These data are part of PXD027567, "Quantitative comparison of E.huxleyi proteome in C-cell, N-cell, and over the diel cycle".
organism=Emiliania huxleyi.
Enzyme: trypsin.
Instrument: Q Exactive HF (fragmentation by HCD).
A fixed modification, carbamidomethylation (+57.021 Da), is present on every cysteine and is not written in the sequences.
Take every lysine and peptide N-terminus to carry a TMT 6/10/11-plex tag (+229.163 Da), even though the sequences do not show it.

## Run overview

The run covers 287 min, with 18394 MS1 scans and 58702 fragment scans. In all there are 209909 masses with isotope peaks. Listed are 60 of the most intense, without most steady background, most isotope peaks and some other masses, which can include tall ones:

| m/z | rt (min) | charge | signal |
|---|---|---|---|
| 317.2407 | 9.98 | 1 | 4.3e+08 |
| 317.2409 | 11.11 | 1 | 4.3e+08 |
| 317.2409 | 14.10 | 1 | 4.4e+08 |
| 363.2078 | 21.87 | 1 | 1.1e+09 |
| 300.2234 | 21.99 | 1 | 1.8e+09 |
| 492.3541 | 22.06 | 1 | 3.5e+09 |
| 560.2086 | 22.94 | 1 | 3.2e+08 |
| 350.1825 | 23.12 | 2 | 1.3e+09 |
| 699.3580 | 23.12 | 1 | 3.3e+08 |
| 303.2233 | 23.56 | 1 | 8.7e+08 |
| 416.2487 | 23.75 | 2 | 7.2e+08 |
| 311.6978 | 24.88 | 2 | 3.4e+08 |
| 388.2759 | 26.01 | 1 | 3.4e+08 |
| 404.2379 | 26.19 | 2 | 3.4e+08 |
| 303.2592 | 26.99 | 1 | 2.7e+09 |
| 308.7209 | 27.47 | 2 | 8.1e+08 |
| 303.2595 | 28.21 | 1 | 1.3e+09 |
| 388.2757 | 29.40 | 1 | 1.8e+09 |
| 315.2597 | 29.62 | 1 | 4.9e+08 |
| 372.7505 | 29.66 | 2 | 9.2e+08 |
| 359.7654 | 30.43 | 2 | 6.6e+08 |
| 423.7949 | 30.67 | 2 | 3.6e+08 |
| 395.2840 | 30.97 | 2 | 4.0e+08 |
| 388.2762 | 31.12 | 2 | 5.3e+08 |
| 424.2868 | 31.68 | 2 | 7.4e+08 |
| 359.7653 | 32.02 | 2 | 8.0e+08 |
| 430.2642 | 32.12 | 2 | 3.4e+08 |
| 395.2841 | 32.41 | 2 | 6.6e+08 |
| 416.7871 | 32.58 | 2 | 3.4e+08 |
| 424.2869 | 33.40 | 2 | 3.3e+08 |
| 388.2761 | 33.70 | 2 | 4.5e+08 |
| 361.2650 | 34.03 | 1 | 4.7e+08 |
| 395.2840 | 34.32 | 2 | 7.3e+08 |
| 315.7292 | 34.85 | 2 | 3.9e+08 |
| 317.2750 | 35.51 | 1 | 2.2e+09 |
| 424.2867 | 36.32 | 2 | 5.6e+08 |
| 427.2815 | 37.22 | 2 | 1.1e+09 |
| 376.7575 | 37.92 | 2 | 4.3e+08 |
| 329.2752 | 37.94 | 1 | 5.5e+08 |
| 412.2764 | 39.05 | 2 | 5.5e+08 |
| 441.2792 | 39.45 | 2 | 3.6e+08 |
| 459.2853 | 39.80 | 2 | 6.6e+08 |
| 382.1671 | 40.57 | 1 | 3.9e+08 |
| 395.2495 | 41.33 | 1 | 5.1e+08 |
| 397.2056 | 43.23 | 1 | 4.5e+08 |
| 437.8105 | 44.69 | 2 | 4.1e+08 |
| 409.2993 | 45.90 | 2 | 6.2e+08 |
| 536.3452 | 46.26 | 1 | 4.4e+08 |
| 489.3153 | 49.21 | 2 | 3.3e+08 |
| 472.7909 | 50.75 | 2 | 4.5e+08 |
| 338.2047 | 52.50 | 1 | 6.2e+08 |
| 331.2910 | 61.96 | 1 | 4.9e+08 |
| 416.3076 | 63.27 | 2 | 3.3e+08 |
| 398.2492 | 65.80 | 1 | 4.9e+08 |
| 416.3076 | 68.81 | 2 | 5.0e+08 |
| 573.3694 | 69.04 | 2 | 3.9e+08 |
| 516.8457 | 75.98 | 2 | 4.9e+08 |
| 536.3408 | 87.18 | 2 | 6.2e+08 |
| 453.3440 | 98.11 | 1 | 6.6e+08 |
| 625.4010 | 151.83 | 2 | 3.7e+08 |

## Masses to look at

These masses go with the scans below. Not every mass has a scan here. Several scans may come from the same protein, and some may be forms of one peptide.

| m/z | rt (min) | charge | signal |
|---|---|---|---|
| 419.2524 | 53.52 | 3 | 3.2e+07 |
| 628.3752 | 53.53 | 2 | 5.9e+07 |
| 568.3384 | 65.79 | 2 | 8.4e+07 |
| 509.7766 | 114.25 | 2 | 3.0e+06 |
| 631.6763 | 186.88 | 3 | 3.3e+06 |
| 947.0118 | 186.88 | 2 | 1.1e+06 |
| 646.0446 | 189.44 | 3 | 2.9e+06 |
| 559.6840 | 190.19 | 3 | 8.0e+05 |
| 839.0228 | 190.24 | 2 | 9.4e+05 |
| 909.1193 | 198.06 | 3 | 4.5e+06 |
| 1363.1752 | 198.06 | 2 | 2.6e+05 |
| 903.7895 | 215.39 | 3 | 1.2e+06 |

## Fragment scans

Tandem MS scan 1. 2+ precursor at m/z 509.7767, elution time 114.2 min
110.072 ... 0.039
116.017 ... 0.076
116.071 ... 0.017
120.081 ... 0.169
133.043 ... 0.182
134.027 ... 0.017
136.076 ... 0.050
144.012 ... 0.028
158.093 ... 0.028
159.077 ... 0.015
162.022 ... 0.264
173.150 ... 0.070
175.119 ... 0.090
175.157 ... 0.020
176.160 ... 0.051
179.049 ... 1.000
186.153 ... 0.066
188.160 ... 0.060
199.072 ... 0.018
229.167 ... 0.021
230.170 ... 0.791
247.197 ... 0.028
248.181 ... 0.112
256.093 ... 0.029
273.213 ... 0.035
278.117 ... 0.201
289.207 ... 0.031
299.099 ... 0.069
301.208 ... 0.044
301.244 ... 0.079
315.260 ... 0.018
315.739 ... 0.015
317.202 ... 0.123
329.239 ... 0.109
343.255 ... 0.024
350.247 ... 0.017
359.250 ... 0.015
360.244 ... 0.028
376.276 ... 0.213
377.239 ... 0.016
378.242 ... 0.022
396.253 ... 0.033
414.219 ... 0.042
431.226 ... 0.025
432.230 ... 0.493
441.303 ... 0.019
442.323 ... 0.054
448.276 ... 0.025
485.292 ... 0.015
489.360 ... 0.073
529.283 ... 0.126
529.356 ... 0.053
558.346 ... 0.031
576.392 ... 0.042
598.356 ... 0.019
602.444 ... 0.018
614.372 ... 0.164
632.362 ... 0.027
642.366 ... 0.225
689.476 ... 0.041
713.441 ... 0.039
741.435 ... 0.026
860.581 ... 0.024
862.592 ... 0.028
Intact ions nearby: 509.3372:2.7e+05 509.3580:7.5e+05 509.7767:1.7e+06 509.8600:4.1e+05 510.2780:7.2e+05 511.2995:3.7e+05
Leading candidate: SDPLVVC - 0.98
Source protein: Tr-type G domain-containing protein (EHUX00137_LOCUS26788, A0A6U8P4X7)
Fragment assignments:
| m/z | ion |
|---|---|
| 179.049 | y(1) |
| 278.117 | y(2) |
| 317.202 | b(1) |
| 432.230 | b(2) |
| 529.283 | b(3) |
| 642.366 | b(4) |
| 741.435 | b(5) |
| 414.219 | b(2)-H2O |
| 289.207 | a(1) |
| 614.372 | a(4) |
| 713.441 | a(5) |
| 133.043 | immonium C(cam) |
| 230.170 | cleaved tag |

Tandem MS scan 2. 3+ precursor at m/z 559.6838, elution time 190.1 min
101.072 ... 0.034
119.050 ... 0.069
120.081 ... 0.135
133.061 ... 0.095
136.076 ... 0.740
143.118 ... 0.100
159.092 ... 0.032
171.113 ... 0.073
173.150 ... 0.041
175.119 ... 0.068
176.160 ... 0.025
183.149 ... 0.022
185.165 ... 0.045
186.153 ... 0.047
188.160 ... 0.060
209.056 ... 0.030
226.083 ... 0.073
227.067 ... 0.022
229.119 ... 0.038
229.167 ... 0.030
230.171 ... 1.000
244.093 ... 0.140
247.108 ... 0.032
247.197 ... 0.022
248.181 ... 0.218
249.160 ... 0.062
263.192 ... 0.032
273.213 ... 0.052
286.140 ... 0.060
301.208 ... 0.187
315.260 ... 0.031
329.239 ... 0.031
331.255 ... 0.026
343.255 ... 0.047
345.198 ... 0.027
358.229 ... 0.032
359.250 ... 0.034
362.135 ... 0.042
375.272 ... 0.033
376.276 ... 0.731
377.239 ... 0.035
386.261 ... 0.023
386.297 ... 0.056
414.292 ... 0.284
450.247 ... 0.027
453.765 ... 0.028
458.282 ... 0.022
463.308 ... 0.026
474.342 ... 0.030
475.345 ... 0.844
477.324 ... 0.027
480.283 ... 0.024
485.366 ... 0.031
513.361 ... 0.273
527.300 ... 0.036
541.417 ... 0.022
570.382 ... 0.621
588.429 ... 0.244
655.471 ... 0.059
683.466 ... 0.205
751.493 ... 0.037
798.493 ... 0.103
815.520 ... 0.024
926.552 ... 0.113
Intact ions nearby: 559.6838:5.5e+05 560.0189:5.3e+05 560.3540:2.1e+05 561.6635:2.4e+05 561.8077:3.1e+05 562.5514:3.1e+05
Leading candidate: ALVGIDQYIVK - 0.99
Source protein: Tr-type G domain-containing protein (EHUX00137_LOCUS26788, A0A6U8P4X7)
Fragment assignments:
| m/z | ion |
|---|---|
| 376.276 | y(1) |
| 475.345 | y(2) |
| 588.429 | y(3) |
| 751.493 | y(4) |
| 301.208 | b(1) |
| 414.292 | b(2) |
| 513.361 | b(3) |
| 570.382 | b(4) |
| 683.466 | b(5) |
| 798.493 | b(6) |
| 926.552 | b(7) |
| 359.250 | y(1)-NH3 |
| 273.213 | a(1) |
| 386.297 | a(2) |
| 485.366 | a(3) |
| 655.471 | a(5) |
| 143.118 | GI-CO internal |
| 171.113 | GI internal |
| 229.119 | ID internal |
| 244.093 | DQ internal |
| 286.140 | GID internal |
| 101.072 | immonium Q |
| 136.076 | immonium Y |
| 230.171 | cleaved tag |

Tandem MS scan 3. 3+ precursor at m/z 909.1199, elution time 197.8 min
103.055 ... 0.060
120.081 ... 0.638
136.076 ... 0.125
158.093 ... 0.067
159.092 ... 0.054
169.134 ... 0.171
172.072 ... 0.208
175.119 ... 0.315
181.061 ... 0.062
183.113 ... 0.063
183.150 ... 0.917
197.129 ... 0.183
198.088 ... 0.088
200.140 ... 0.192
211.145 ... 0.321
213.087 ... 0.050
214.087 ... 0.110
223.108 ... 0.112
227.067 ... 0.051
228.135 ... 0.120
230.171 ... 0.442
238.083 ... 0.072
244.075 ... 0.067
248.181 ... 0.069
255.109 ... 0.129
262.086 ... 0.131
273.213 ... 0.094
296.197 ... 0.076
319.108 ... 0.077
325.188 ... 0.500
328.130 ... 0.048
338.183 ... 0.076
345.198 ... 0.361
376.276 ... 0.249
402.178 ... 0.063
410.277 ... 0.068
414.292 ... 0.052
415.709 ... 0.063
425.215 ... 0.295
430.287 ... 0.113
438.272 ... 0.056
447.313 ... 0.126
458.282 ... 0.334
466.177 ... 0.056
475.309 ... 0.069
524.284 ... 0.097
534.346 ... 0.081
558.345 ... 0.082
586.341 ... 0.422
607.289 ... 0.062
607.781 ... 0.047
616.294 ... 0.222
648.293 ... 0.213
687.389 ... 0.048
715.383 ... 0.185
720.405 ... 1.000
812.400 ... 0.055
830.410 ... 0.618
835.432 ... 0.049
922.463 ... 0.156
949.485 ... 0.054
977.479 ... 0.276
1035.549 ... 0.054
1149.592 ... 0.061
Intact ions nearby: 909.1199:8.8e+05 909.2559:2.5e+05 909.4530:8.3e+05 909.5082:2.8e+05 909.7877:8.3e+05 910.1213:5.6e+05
Leading candidate: DLQEDFM[+15.9949]NGAPINISDPVVSYR - 0.99
Source protein: Tr-type G domain-containing protein (EHUX00137_LOCUS26788, A0A6U8P4X7)
Fragment assignments:
| m/z | ion |
|---|---|
| 175.119 | y(1) |
| 338.183 | y(2) |
| 425.215 | y(3) |
| 524.284 | y(4) |
| 720.405 | y(6) |
| 835.432 | y(7) |
| 922.463 | y(8) |
| 1035.549 | y(9) |
| 1149.592 | y(10) |
| 345.198 | b(1) |
| 458.282 | b(2) |
| 586.341 | b(3) |
| 715.383 | b(4) |
| 830.410 | b(5) |
| 977.479 | b(6) |
| 158.093 | y(1)-NH3 |
| 812.400 | b(5)-H2O |
| 430.287 | a(2) |
| 558.345 | a(3) |
| 687.389 | a(4) |
| 949.485 | a(6) |
| 169.134 | PV-CO internal |
| 172.072 | NG internal |
| 183.150 | PI-CO internal |
| 197.129 | PV internal |
| 200.140 | IN-CO internal |
| 211.145 | PI internal |
| 213.087 | DP internal |
| 228.135 | IN internal |
| 262.086 | M[+15.9949]N internal |
| 296.197 | PVV internal |
| 319.108 | M[+15.9949]NG internal |
| 325.188 | PIN internal |
| 438.272 | PINI internal |
| 466.177 | FM[+15.9949]NG internal |
| 120.081 | immonium F |
| 136.076 | immonium Y |
| 230.171 | cleaved tag |

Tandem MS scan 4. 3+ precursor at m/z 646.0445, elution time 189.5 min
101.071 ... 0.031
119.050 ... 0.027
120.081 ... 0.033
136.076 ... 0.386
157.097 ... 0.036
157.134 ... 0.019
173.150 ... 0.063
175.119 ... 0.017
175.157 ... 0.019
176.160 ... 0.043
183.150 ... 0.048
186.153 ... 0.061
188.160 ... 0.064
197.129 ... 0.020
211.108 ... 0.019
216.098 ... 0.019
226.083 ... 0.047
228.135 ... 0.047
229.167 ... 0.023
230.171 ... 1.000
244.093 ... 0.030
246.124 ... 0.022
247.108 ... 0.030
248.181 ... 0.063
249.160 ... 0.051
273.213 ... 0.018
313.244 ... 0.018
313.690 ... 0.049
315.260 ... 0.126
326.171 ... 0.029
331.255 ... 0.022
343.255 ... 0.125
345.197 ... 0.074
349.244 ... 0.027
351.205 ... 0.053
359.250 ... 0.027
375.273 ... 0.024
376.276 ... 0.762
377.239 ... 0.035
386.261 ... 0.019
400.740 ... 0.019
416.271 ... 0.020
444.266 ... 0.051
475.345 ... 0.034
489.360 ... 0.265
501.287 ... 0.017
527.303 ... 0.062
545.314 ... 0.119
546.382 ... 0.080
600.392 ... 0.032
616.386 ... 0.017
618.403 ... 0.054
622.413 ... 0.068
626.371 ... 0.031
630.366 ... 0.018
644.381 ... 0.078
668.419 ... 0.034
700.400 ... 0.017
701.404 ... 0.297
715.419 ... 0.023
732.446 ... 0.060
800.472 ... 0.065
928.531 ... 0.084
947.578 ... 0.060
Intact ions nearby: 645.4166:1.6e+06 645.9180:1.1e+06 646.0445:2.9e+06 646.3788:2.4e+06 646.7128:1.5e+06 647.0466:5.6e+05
Leading candidate: DVTVGVQYLNEIK - 0.99
Source protein: Tr-type G domain-containing protein (EHUX00137_LOCUS26788, A0A6U8P4X7)
Fragment assignments:
| m/z | ion |
|---|---|
| 376.276 | y(1) |
| 489.360 | y(2) |
| 618.403 | y(3) |
| 732.446 | y(4) |
| 345.197 | b(1) |
| 444.266 | b(2) |
| 545.314 | b(3) |
| 644.381 | b(4) |
| 701.404 | b(5) |
| 800.472 | b(6) |
| 928.531 | b(7) |
| 359.250 | y(1)-NH3 |
| 600.392 | y(3)-H2O |
| 715.419 | y(4)-NH3 |
| 527.303 | b(3)-H2O |
| 626.371 | b(4)-H2O |
| 416.271 | a(2) |
| 616.386 | a(4) |
| 157.097 | VG internal |
| 216.098 | NE-CO internal |
| 226.083 | NE-H2O internal |
| 228.135 | VQ internal |
| 244.093 | NE internal |
| 101.071 | immonium Q |
| 136.076 | immonium Y |
| 230.171 | cleaved tag |

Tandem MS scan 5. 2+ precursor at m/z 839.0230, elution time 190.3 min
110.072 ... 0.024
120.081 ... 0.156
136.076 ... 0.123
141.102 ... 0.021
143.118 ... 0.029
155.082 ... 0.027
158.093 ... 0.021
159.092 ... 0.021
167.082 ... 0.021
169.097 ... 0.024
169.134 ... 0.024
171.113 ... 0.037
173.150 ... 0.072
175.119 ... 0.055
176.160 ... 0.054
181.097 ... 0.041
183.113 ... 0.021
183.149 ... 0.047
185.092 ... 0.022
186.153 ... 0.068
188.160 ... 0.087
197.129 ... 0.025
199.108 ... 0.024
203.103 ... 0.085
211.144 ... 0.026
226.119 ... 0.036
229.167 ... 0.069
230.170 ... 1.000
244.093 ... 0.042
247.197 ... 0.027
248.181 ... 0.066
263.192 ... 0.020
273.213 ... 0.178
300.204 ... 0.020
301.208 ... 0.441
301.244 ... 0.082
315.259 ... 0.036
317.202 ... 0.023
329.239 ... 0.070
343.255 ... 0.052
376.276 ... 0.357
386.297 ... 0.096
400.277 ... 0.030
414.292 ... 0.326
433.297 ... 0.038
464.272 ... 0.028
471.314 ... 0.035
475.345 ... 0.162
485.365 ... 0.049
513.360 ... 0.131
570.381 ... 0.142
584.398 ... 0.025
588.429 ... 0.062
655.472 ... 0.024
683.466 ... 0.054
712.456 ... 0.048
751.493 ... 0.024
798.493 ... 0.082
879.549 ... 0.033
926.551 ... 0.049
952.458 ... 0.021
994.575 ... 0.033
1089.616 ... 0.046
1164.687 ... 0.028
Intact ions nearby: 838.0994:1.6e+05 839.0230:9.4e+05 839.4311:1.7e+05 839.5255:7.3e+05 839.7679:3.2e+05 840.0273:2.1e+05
Same neutral mass as scan 2, at another charge and at about the same time. Shared peaks include scan 2's b(4), b(5), b(6), b(7), y(1), y(2), y(3) and y(4).
Leading candidate: ALVGIDQYIVK - 0.99
Source protein: Tr-type G domain-containing protein (EHUX00137_LOCUS26788, A0A6U8P4X7)
Fragment assignments:
| m/z | ion |
|---|---|
| 376.276 | y(1) |
| 475.345 | y(2) |
| 588.429 | y(3) |
| 751.493 | y(4) |
| 879.549 | y(5) |
| 994.575 | y(6) |
| 1164.687 | y(8) |
| 301.208 | b(1) |
| 414.292 | b(2) |
| 513.360 | b(3) |
| 570.381 | b(4) |
| 683.466 | b(5) |
| 798.493 | b(6) |
| 926.551 | b(7) |
| 1089.616 | b(8) |
| 273.213 | a(1) |
| 386.297 | a(2) |
| 485.365 | a(3) |
| 655.472 | a(5) |
| 143.118 | GI-CO internal |
| 171.113 | GI internal |
| 244.093 | DQ internal |
| 136.076 | immonium Y |
| 230.170 | cleaved tag |

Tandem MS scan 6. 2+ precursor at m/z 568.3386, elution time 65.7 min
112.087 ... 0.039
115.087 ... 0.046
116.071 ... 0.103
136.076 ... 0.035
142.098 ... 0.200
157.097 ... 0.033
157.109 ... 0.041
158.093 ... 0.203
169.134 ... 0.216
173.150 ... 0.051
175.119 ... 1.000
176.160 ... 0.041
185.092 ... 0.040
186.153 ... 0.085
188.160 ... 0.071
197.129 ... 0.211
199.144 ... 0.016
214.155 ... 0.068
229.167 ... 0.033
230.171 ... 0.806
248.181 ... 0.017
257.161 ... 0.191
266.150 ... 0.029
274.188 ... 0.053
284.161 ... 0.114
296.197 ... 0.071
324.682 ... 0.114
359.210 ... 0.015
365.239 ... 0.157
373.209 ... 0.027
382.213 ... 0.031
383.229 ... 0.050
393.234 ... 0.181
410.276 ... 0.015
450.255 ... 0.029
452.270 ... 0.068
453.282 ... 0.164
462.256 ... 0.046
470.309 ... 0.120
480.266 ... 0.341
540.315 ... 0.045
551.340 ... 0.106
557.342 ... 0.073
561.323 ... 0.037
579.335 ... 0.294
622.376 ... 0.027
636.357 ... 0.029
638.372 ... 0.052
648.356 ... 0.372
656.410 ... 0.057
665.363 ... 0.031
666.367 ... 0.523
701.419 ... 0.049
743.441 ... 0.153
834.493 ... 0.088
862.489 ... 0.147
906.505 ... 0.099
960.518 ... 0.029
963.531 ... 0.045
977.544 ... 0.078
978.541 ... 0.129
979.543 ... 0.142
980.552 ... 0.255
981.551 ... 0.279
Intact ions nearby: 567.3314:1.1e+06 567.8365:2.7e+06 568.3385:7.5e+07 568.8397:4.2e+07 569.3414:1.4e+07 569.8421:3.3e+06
Leading candidate: YSVSPVVR - 0.99
Source protein: Tr-type G domain-containing protein (EHUX00137_LOCUS26788, A0A6U8P4X7)
Fragment assignments:
| m/z | ion |
|---|---|
| 175.119 | y(1) |
| 274.188 | y(2) |
| 470.309 | y(4) |
| 557.342 | y(5) |
| 656.410 | y(6) |
| 743.441 | y(7) |
| 393.234 | b(1) |
| 480.266 | b(2) |
| 579.335 | b(3) |
| 666.367 | b(4) |
| 862.489 | b(6) |
| 157.109 | y(1)-H2O |
| 158.093 | y(1)-NH3 |
| 257.161 | y(2)-NH3 |
| 453.282 | y(4)-NH3 |
| 540.315 | y(5)-NH3 |
| 462.256 | b(2)-H2O |
| 561.323 | b(3)-H2O |
| 648.356 | b(4)-H2O |
| 365.239 | a(1) |
| 452.270 | a(2) |
| 551.340 | a(3) |
| 638.372 | a(4) |
| 834.493 | a(6) |
| 157.097 | SP-CO internal |
| 169.134 | PV-CO internal |
| 185.092 | SP internal |
| 197.129 | PV internal |
| 199.144 | VV internal |
| 266.150 | VSP-H2O internal |
| 284.161 | VSP internal |
| 296.197 | PVV internal |
| 383.229 | VSPV internal |
| 112.087 | immonium R-NH3 |
| 136.076 | immonium Y |
| 230.171 | cleaved tag |

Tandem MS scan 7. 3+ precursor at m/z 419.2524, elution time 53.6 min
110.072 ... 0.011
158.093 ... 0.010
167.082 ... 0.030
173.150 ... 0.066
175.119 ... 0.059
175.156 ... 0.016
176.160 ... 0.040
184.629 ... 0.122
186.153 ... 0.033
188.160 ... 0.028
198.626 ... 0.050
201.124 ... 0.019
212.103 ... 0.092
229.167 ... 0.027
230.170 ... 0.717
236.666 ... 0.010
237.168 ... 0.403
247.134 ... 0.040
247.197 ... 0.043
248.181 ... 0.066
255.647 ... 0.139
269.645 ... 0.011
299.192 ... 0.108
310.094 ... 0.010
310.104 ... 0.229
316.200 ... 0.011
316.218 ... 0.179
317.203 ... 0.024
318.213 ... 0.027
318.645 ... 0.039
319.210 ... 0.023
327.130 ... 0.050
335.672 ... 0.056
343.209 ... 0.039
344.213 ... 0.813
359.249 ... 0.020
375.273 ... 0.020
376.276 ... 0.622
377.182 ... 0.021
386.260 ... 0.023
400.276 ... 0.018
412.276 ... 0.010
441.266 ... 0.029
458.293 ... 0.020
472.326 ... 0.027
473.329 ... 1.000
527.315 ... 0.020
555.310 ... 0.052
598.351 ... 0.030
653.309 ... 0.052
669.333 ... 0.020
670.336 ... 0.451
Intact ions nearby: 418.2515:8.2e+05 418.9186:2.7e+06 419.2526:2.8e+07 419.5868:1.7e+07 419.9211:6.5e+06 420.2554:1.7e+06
Leading candidate: NPNDLPK - 0.99
Source protein: Tr-type G domain-containing protein (EHUX00137_LOCUS26788, A0A6U8P4X7)
Fragment assignments:
| m/z | ion |
|---|---|
| 376.276 | y(1) |
| 473.329 | y(2) |
| 237.168 | y(2)²⁺ |
| 344.213 | b(1) |
| 441.266 | b(2) |
| 555.310 | b(3) |
| 670.336 | b(4) |
| 359.249 | y(1)-NH3 |
| 653.309 | b(4)-NH3 |
| 316.218 | a(1) |
| 527.315 | a(3) |
| 212.103 | PN internal |
| 327.130 | PND internal |
| 230.170 | cleaved tag |

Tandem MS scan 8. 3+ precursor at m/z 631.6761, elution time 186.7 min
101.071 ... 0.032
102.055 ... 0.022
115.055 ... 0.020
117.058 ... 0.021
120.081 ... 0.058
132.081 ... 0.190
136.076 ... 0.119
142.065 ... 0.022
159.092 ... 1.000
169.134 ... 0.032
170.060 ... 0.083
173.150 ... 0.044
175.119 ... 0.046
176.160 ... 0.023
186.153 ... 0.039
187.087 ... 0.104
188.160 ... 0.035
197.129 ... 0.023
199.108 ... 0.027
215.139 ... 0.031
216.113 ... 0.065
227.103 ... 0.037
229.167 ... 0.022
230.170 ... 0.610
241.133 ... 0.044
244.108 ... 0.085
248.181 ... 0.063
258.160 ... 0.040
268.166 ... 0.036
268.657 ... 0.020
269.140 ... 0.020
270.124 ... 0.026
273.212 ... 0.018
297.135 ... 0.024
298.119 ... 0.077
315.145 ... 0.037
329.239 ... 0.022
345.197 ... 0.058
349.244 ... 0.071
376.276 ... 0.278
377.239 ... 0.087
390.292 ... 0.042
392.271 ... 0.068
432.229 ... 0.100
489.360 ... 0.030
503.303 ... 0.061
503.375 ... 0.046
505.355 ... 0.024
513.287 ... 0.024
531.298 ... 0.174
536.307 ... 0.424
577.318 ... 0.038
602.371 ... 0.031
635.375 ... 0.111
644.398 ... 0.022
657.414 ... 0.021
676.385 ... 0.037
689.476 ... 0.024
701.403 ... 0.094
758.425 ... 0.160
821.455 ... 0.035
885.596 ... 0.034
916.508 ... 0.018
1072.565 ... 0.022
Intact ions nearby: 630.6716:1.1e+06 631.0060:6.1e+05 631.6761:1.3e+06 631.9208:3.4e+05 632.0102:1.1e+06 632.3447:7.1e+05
Leading candidate: DSVVAGWQWVCK - 0.99
Source protein: Tr-type G domain-containing protein (EHUX00137_LOCUS26788, A0A6U8P4X7)
Fragment assignments:
| m/z | ion |
|---|---|
| 376.276 | y(1) |
| 536.307 | y(2) |
| 268.657 | y(2)²⁺ |
| 635.375 | y(3) |
| 821.455 | y(4) |
| 345.197 | b(1) |
| 432.229 | b(2) |
| 531.298 | b(3) |
| 701.403 | b(5) |
| 758.425 | b(6) |
| 1072.565 | b(8) |
| 513.287 | b(3)-H2O |
| 503.303 | a(3) |
| 216.113 | GW-CO internal |
| 244.108 | GW internal |
| 315.145 | WQ internal |
| 101.071 | immonium Q |
| 159.092 | immonium W |
| 230.170 | cleaved tag |

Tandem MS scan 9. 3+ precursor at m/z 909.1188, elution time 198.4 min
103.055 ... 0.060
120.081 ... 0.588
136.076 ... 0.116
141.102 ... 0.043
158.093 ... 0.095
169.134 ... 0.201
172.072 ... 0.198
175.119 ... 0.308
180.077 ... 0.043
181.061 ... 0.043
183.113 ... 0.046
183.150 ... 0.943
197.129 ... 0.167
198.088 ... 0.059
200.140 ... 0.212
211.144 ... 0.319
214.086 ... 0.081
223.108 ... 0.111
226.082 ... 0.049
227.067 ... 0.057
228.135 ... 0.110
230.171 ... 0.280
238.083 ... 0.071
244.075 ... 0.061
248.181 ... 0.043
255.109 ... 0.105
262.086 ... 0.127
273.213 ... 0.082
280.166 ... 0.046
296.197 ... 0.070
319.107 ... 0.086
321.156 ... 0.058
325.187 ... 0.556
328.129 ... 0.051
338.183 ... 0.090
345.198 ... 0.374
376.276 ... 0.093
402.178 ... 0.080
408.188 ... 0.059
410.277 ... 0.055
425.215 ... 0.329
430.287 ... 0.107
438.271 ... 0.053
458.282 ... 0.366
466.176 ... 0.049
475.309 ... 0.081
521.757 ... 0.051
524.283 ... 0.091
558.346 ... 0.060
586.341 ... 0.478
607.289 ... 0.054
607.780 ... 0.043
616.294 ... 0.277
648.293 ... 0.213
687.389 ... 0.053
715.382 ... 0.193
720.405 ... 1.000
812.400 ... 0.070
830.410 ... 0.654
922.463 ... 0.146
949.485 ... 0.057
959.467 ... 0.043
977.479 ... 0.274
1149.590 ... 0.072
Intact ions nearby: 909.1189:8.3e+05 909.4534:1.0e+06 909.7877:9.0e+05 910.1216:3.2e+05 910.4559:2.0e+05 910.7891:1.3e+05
Same precursor as scan 3. The peaks in common include that scan's b(6), y(1), y(2), y(3), y(4), y(6), y(8) and y(10).
Leading candidate: DLQEDFM[+15.9949]NGAPINISDPVVSYR - 0.99
Source protein: Tr-type G domain-containing protein (EHUX00137_LOCUS26788, A0A6U8P4X7)
Fragment assignments:
| m/z | ion |
|---|---|
| 175.119 | y(1) |
| 338.183 | y(2) |
| 425.215 | y(3) |
| 524.283 | y(4) |
| 720.405 | y(6) |
| 922.463 | y(8) |
| 1149.590 | y(10) |
| 345.198 | b(1) |
| 458.282 | b(2) |
| 586.341 | b(3) |
| 715.382 | b(4) |
| 830.410 | b(5) |
| 977.479 | b(6) |
| 158.093 | y(1)-NH3 |
| 321.156 | y(2)-NH3 |
| 408.188 | y(3)-NH3 |
| 812.400 | b(5)-H2O |
| 959.467 | b(6)-H2O |
| 430.287 | a(2) |
| 558.346 | a(3) |
| 687.389 | a(4) |
| 949.485 | a(6) |
| 169.134 | PV-CO internal |
| 172.072 | NG internal |
| 183.150 | PI-CO internal |
| 197.129 | PV internal |
| 200.140 | IN-CO internal |
| 211.144 | PI internal |
| 228.135 | IN internal |
| 262.086 | M[+15.9949]N internal |
| 296.197 | PVV internal |
| 319.107 | M[+15.9949]NG internal |
| 325.187 | PIN internal |
| 438.271 | PINI internal |
| 466.176 | FM[+15.9949]NG internal |
| 120.081 | immonium F |
| 136.076 | immonium Y |
| 230.171 | cleaved tag |

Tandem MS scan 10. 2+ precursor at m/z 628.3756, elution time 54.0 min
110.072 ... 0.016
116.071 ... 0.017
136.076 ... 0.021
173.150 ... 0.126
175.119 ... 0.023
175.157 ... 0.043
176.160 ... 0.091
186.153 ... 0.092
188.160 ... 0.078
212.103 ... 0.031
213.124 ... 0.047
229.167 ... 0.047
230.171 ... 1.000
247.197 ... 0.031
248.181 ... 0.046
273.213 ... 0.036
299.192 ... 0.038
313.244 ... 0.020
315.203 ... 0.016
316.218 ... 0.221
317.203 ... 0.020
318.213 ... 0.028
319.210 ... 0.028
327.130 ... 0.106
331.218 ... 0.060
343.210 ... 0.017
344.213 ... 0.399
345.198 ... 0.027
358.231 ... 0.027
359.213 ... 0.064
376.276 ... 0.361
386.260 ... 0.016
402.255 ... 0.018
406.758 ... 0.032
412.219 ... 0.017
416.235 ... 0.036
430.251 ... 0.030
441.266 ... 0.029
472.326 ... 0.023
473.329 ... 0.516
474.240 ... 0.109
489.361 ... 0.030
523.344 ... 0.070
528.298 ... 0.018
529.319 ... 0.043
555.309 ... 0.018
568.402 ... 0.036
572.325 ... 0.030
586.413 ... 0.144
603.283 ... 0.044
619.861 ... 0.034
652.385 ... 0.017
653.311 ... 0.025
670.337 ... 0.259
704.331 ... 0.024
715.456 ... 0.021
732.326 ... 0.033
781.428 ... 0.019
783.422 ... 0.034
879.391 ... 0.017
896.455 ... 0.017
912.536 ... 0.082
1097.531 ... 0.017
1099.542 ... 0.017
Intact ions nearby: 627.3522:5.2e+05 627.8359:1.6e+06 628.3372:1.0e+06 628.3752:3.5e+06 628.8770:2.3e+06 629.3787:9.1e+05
The same neutral mass as scan 7, in a different charge state and at about the same time. The peaks in common include that scan's b(1), b(2), b(3), b(4), y(1) and y(2).
Leading candidate: NPNDLPK - 0.99
Source protein: Tr-type G domain-containing protein (EHUX00137_LOCUS26788, A0A6U8P4X7)
Fragment assignments:
| m/z | ion |
|---|---|
| 376.276 | y(1) |
| 473.329 | y(2) |
| 586.413 | y(3) |
| 912.536 | y(6) |
| 344.213 | b(1) |
| 441.266 | b(2) |
| 555.309 | b(3) |
| 670.337 | b(4) |
| 783.422 | b(5) |
| 568.402 | y(3)-H2O |
| 653.311 | b(4)-NH3 |
| 316.218 | a(1) |
| 619.861 | p-NH3²⁺ |
| 212.103 | PN internal |
| 327.130 | PND internal |
| 230.171 | cleaved tag |

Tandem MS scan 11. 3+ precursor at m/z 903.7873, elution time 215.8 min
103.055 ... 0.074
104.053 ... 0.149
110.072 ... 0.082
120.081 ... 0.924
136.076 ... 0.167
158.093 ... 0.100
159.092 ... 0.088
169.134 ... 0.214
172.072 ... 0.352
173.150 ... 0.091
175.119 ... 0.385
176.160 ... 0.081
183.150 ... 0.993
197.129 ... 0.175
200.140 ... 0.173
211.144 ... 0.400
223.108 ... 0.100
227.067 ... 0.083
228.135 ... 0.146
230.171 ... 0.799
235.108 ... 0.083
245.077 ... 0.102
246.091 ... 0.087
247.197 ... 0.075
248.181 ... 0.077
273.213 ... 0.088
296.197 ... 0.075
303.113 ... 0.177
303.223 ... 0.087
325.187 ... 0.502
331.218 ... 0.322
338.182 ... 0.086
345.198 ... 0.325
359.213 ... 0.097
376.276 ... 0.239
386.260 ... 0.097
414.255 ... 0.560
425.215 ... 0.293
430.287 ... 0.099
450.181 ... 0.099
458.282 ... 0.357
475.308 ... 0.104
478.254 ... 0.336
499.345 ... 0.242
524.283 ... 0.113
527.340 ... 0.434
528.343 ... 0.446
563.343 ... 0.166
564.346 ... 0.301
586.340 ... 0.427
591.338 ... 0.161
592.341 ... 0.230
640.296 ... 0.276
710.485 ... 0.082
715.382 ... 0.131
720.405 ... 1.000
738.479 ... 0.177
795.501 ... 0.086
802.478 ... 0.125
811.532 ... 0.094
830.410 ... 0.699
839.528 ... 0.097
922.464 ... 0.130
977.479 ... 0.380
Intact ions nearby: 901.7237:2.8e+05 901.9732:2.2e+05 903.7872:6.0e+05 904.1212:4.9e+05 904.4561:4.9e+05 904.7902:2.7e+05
Relative to scan 9, the neutral mass is about 15.99 Da lighter. Recurring here: scan 9's b(5), b(6), y(1), y(2), y(3), y(4), y(6) and y(8).
Leading candidate: DLQEDFMNGAPINISDPVVSYR - 0.99
Source protein: Tr-type G domain-containing protein (EHUX00137_LOCUS26788, A0A6U8P4X7)
Fragment assignments:
| m/z | ion |
|---|---|
| 175.119 | y(1) |
| 338.182 | y(2) |
| 425.215 | y(3) |
| 524.283 | y(4) |
| 720.405 | y(6) |
| 922.464 | y(8) |
| 345.198 | b(1) |
| 458.282 | b(2) |
| 586.340 | b(3) |
| 715.382 | b(4) |
| 830.410 | b(5) |
| 977.479 | b(6) |
| 158.093 | y(1)-NH3 |
| 430.287 | a(2) |
| 296.197 | PVV internal |
| 303.113 | MNG internal |
| 325.187 | PIN internal |
| 450.181 | FMNG internal |
| 104.053 | immonium M |
| 120.081 | immonium F |
| 136.076 | immonium Y |
| 230.171 | cleaved tag |

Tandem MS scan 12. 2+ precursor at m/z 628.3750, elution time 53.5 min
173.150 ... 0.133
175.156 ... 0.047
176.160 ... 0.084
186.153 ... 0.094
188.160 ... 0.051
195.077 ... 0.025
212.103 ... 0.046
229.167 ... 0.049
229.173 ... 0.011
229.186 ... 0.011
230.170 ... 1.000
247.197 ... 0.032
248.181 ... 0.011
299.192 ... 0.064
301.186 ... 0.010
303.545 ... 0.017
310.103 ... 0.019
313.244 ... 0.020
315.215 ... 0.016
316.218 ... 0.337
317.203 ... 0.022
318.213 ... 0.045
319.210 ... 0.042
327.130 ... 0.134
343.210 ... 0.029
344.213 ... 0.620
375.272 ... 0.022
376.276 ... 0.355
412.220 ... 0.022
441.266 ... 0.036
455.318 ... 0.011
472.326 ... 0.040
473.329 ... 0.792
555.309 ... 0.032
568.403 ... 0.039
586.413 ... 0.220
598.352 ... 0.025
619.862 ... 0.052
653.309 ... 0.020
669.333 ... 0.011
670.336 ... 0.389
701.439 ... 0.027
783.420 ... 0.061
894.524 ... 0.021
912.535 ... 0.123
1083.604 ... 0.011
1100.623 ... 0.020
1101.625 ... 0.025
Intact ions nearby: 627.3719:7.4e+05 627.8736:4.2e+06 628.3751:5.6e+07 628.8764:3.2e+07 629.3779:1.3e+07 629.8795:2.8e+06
The same neutral mass as scan 7, at another charge and at about the same time. Recurring here: scan 7's b(1), b(2), b(3), b(4), y(1) and y(2).
Leading candidate: NPNDLPK - 0.99
Source protein: Tr-type G domain-containing protein (EHUX00137_LOCUS26788, A0A6U8P4X7)
Fragment assignments:
| m/z | ion |
|---|---|
| 376.276 | y(1) |
| 473.329 | y(2) |
| 586.413 | y(3) |
| 701.439 | y(4) |
| 912.535 | y(6) |
| 344.213 | b(1) |
| 441.266 | b(2) |
| 555.309 | b(3) |
| 670.336 | b(4) |
| 783.420 | b(5) |
| 455.318 | y(2)-H2O |
| 568.403 | y(3)-H2O |
| 894.524 | y(6)-H2O |
| 653.309 | b(4)-NH3 |
| 316.218 | a(1) |
| 619.862 | p-NH3²⁺ |
| 212.103 | PN internal |
| 327.130 | PND internal |
| 230.170 | cleaved tag |

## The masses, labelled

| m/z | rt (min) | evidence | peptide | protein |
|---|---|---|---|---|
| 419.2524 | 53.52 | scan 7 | NPNDLPK | Tr-type G domain-containing protein (A0A6U8P4X7) |
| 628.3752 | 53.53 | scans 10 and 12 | NPNDLPK | Tr-type G domain-containing protein (A0A6U8P4X7) |
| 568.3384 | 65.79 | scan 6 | YSVSPVVR | Tr-type G domain-containing protein (A0A6U8P4X7) |
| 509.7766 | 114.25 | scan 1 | SDPLVVC | Tr-type G domain-containing protein (A0A6U8P4X7) |
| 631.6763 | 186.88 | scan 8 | DSVVAGWQWVCK | Tr-type G domain-containing protein (A0A6U8P4X7) |
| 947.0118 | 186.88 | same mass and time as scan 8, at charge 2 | DSVVAGWQWVCK | Tr-type G domain-containing protein (A0A6U8P4X7) |
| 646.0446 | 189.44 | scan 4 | DVTVGVQYLNEIK | Tr-type G domain-containing protein (A0A6U8P4X7) |
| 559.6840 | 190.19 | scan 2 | ALVGIDQYIVK | Tr-type G domain-containing protein (A0A6U8P4X7) |
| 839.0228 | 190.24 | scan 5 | ALVGIDQYIVK | Tr-type G domain-containing protein (A0A6U8P4X7) |
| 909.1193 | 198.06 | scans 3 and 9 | DLQEDFM[+15.9949]NGAPINISDPVVSYR | Tr-type G domain-containing protein (A0A6U8P4X7) |
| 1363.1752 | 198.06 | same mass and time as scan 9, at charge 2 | DLQEDFM[+15.9949]NGAPINISDPVVSYR | Tr-type G domain-containing protein (A0A6U8P4X7) |
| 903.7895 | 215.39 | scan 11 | DLQEDFMNGAPINISDPVVSYR | Tr-type G domain-containing protein (A0A6U8P4X7) |

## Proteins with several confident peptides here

- Scans 1, 2, 3, 4, 5, 6, 7, 8, 9, 10, 11 and 12: 7 peptides of Tr-type G domain-containing protein (EHUX00137_LOCUS26788, A0A6U8P4X7). These scans cover residues 453-463, 483-490, 497-503, 514-520, 544-565 and 656-680 of its 849 residues.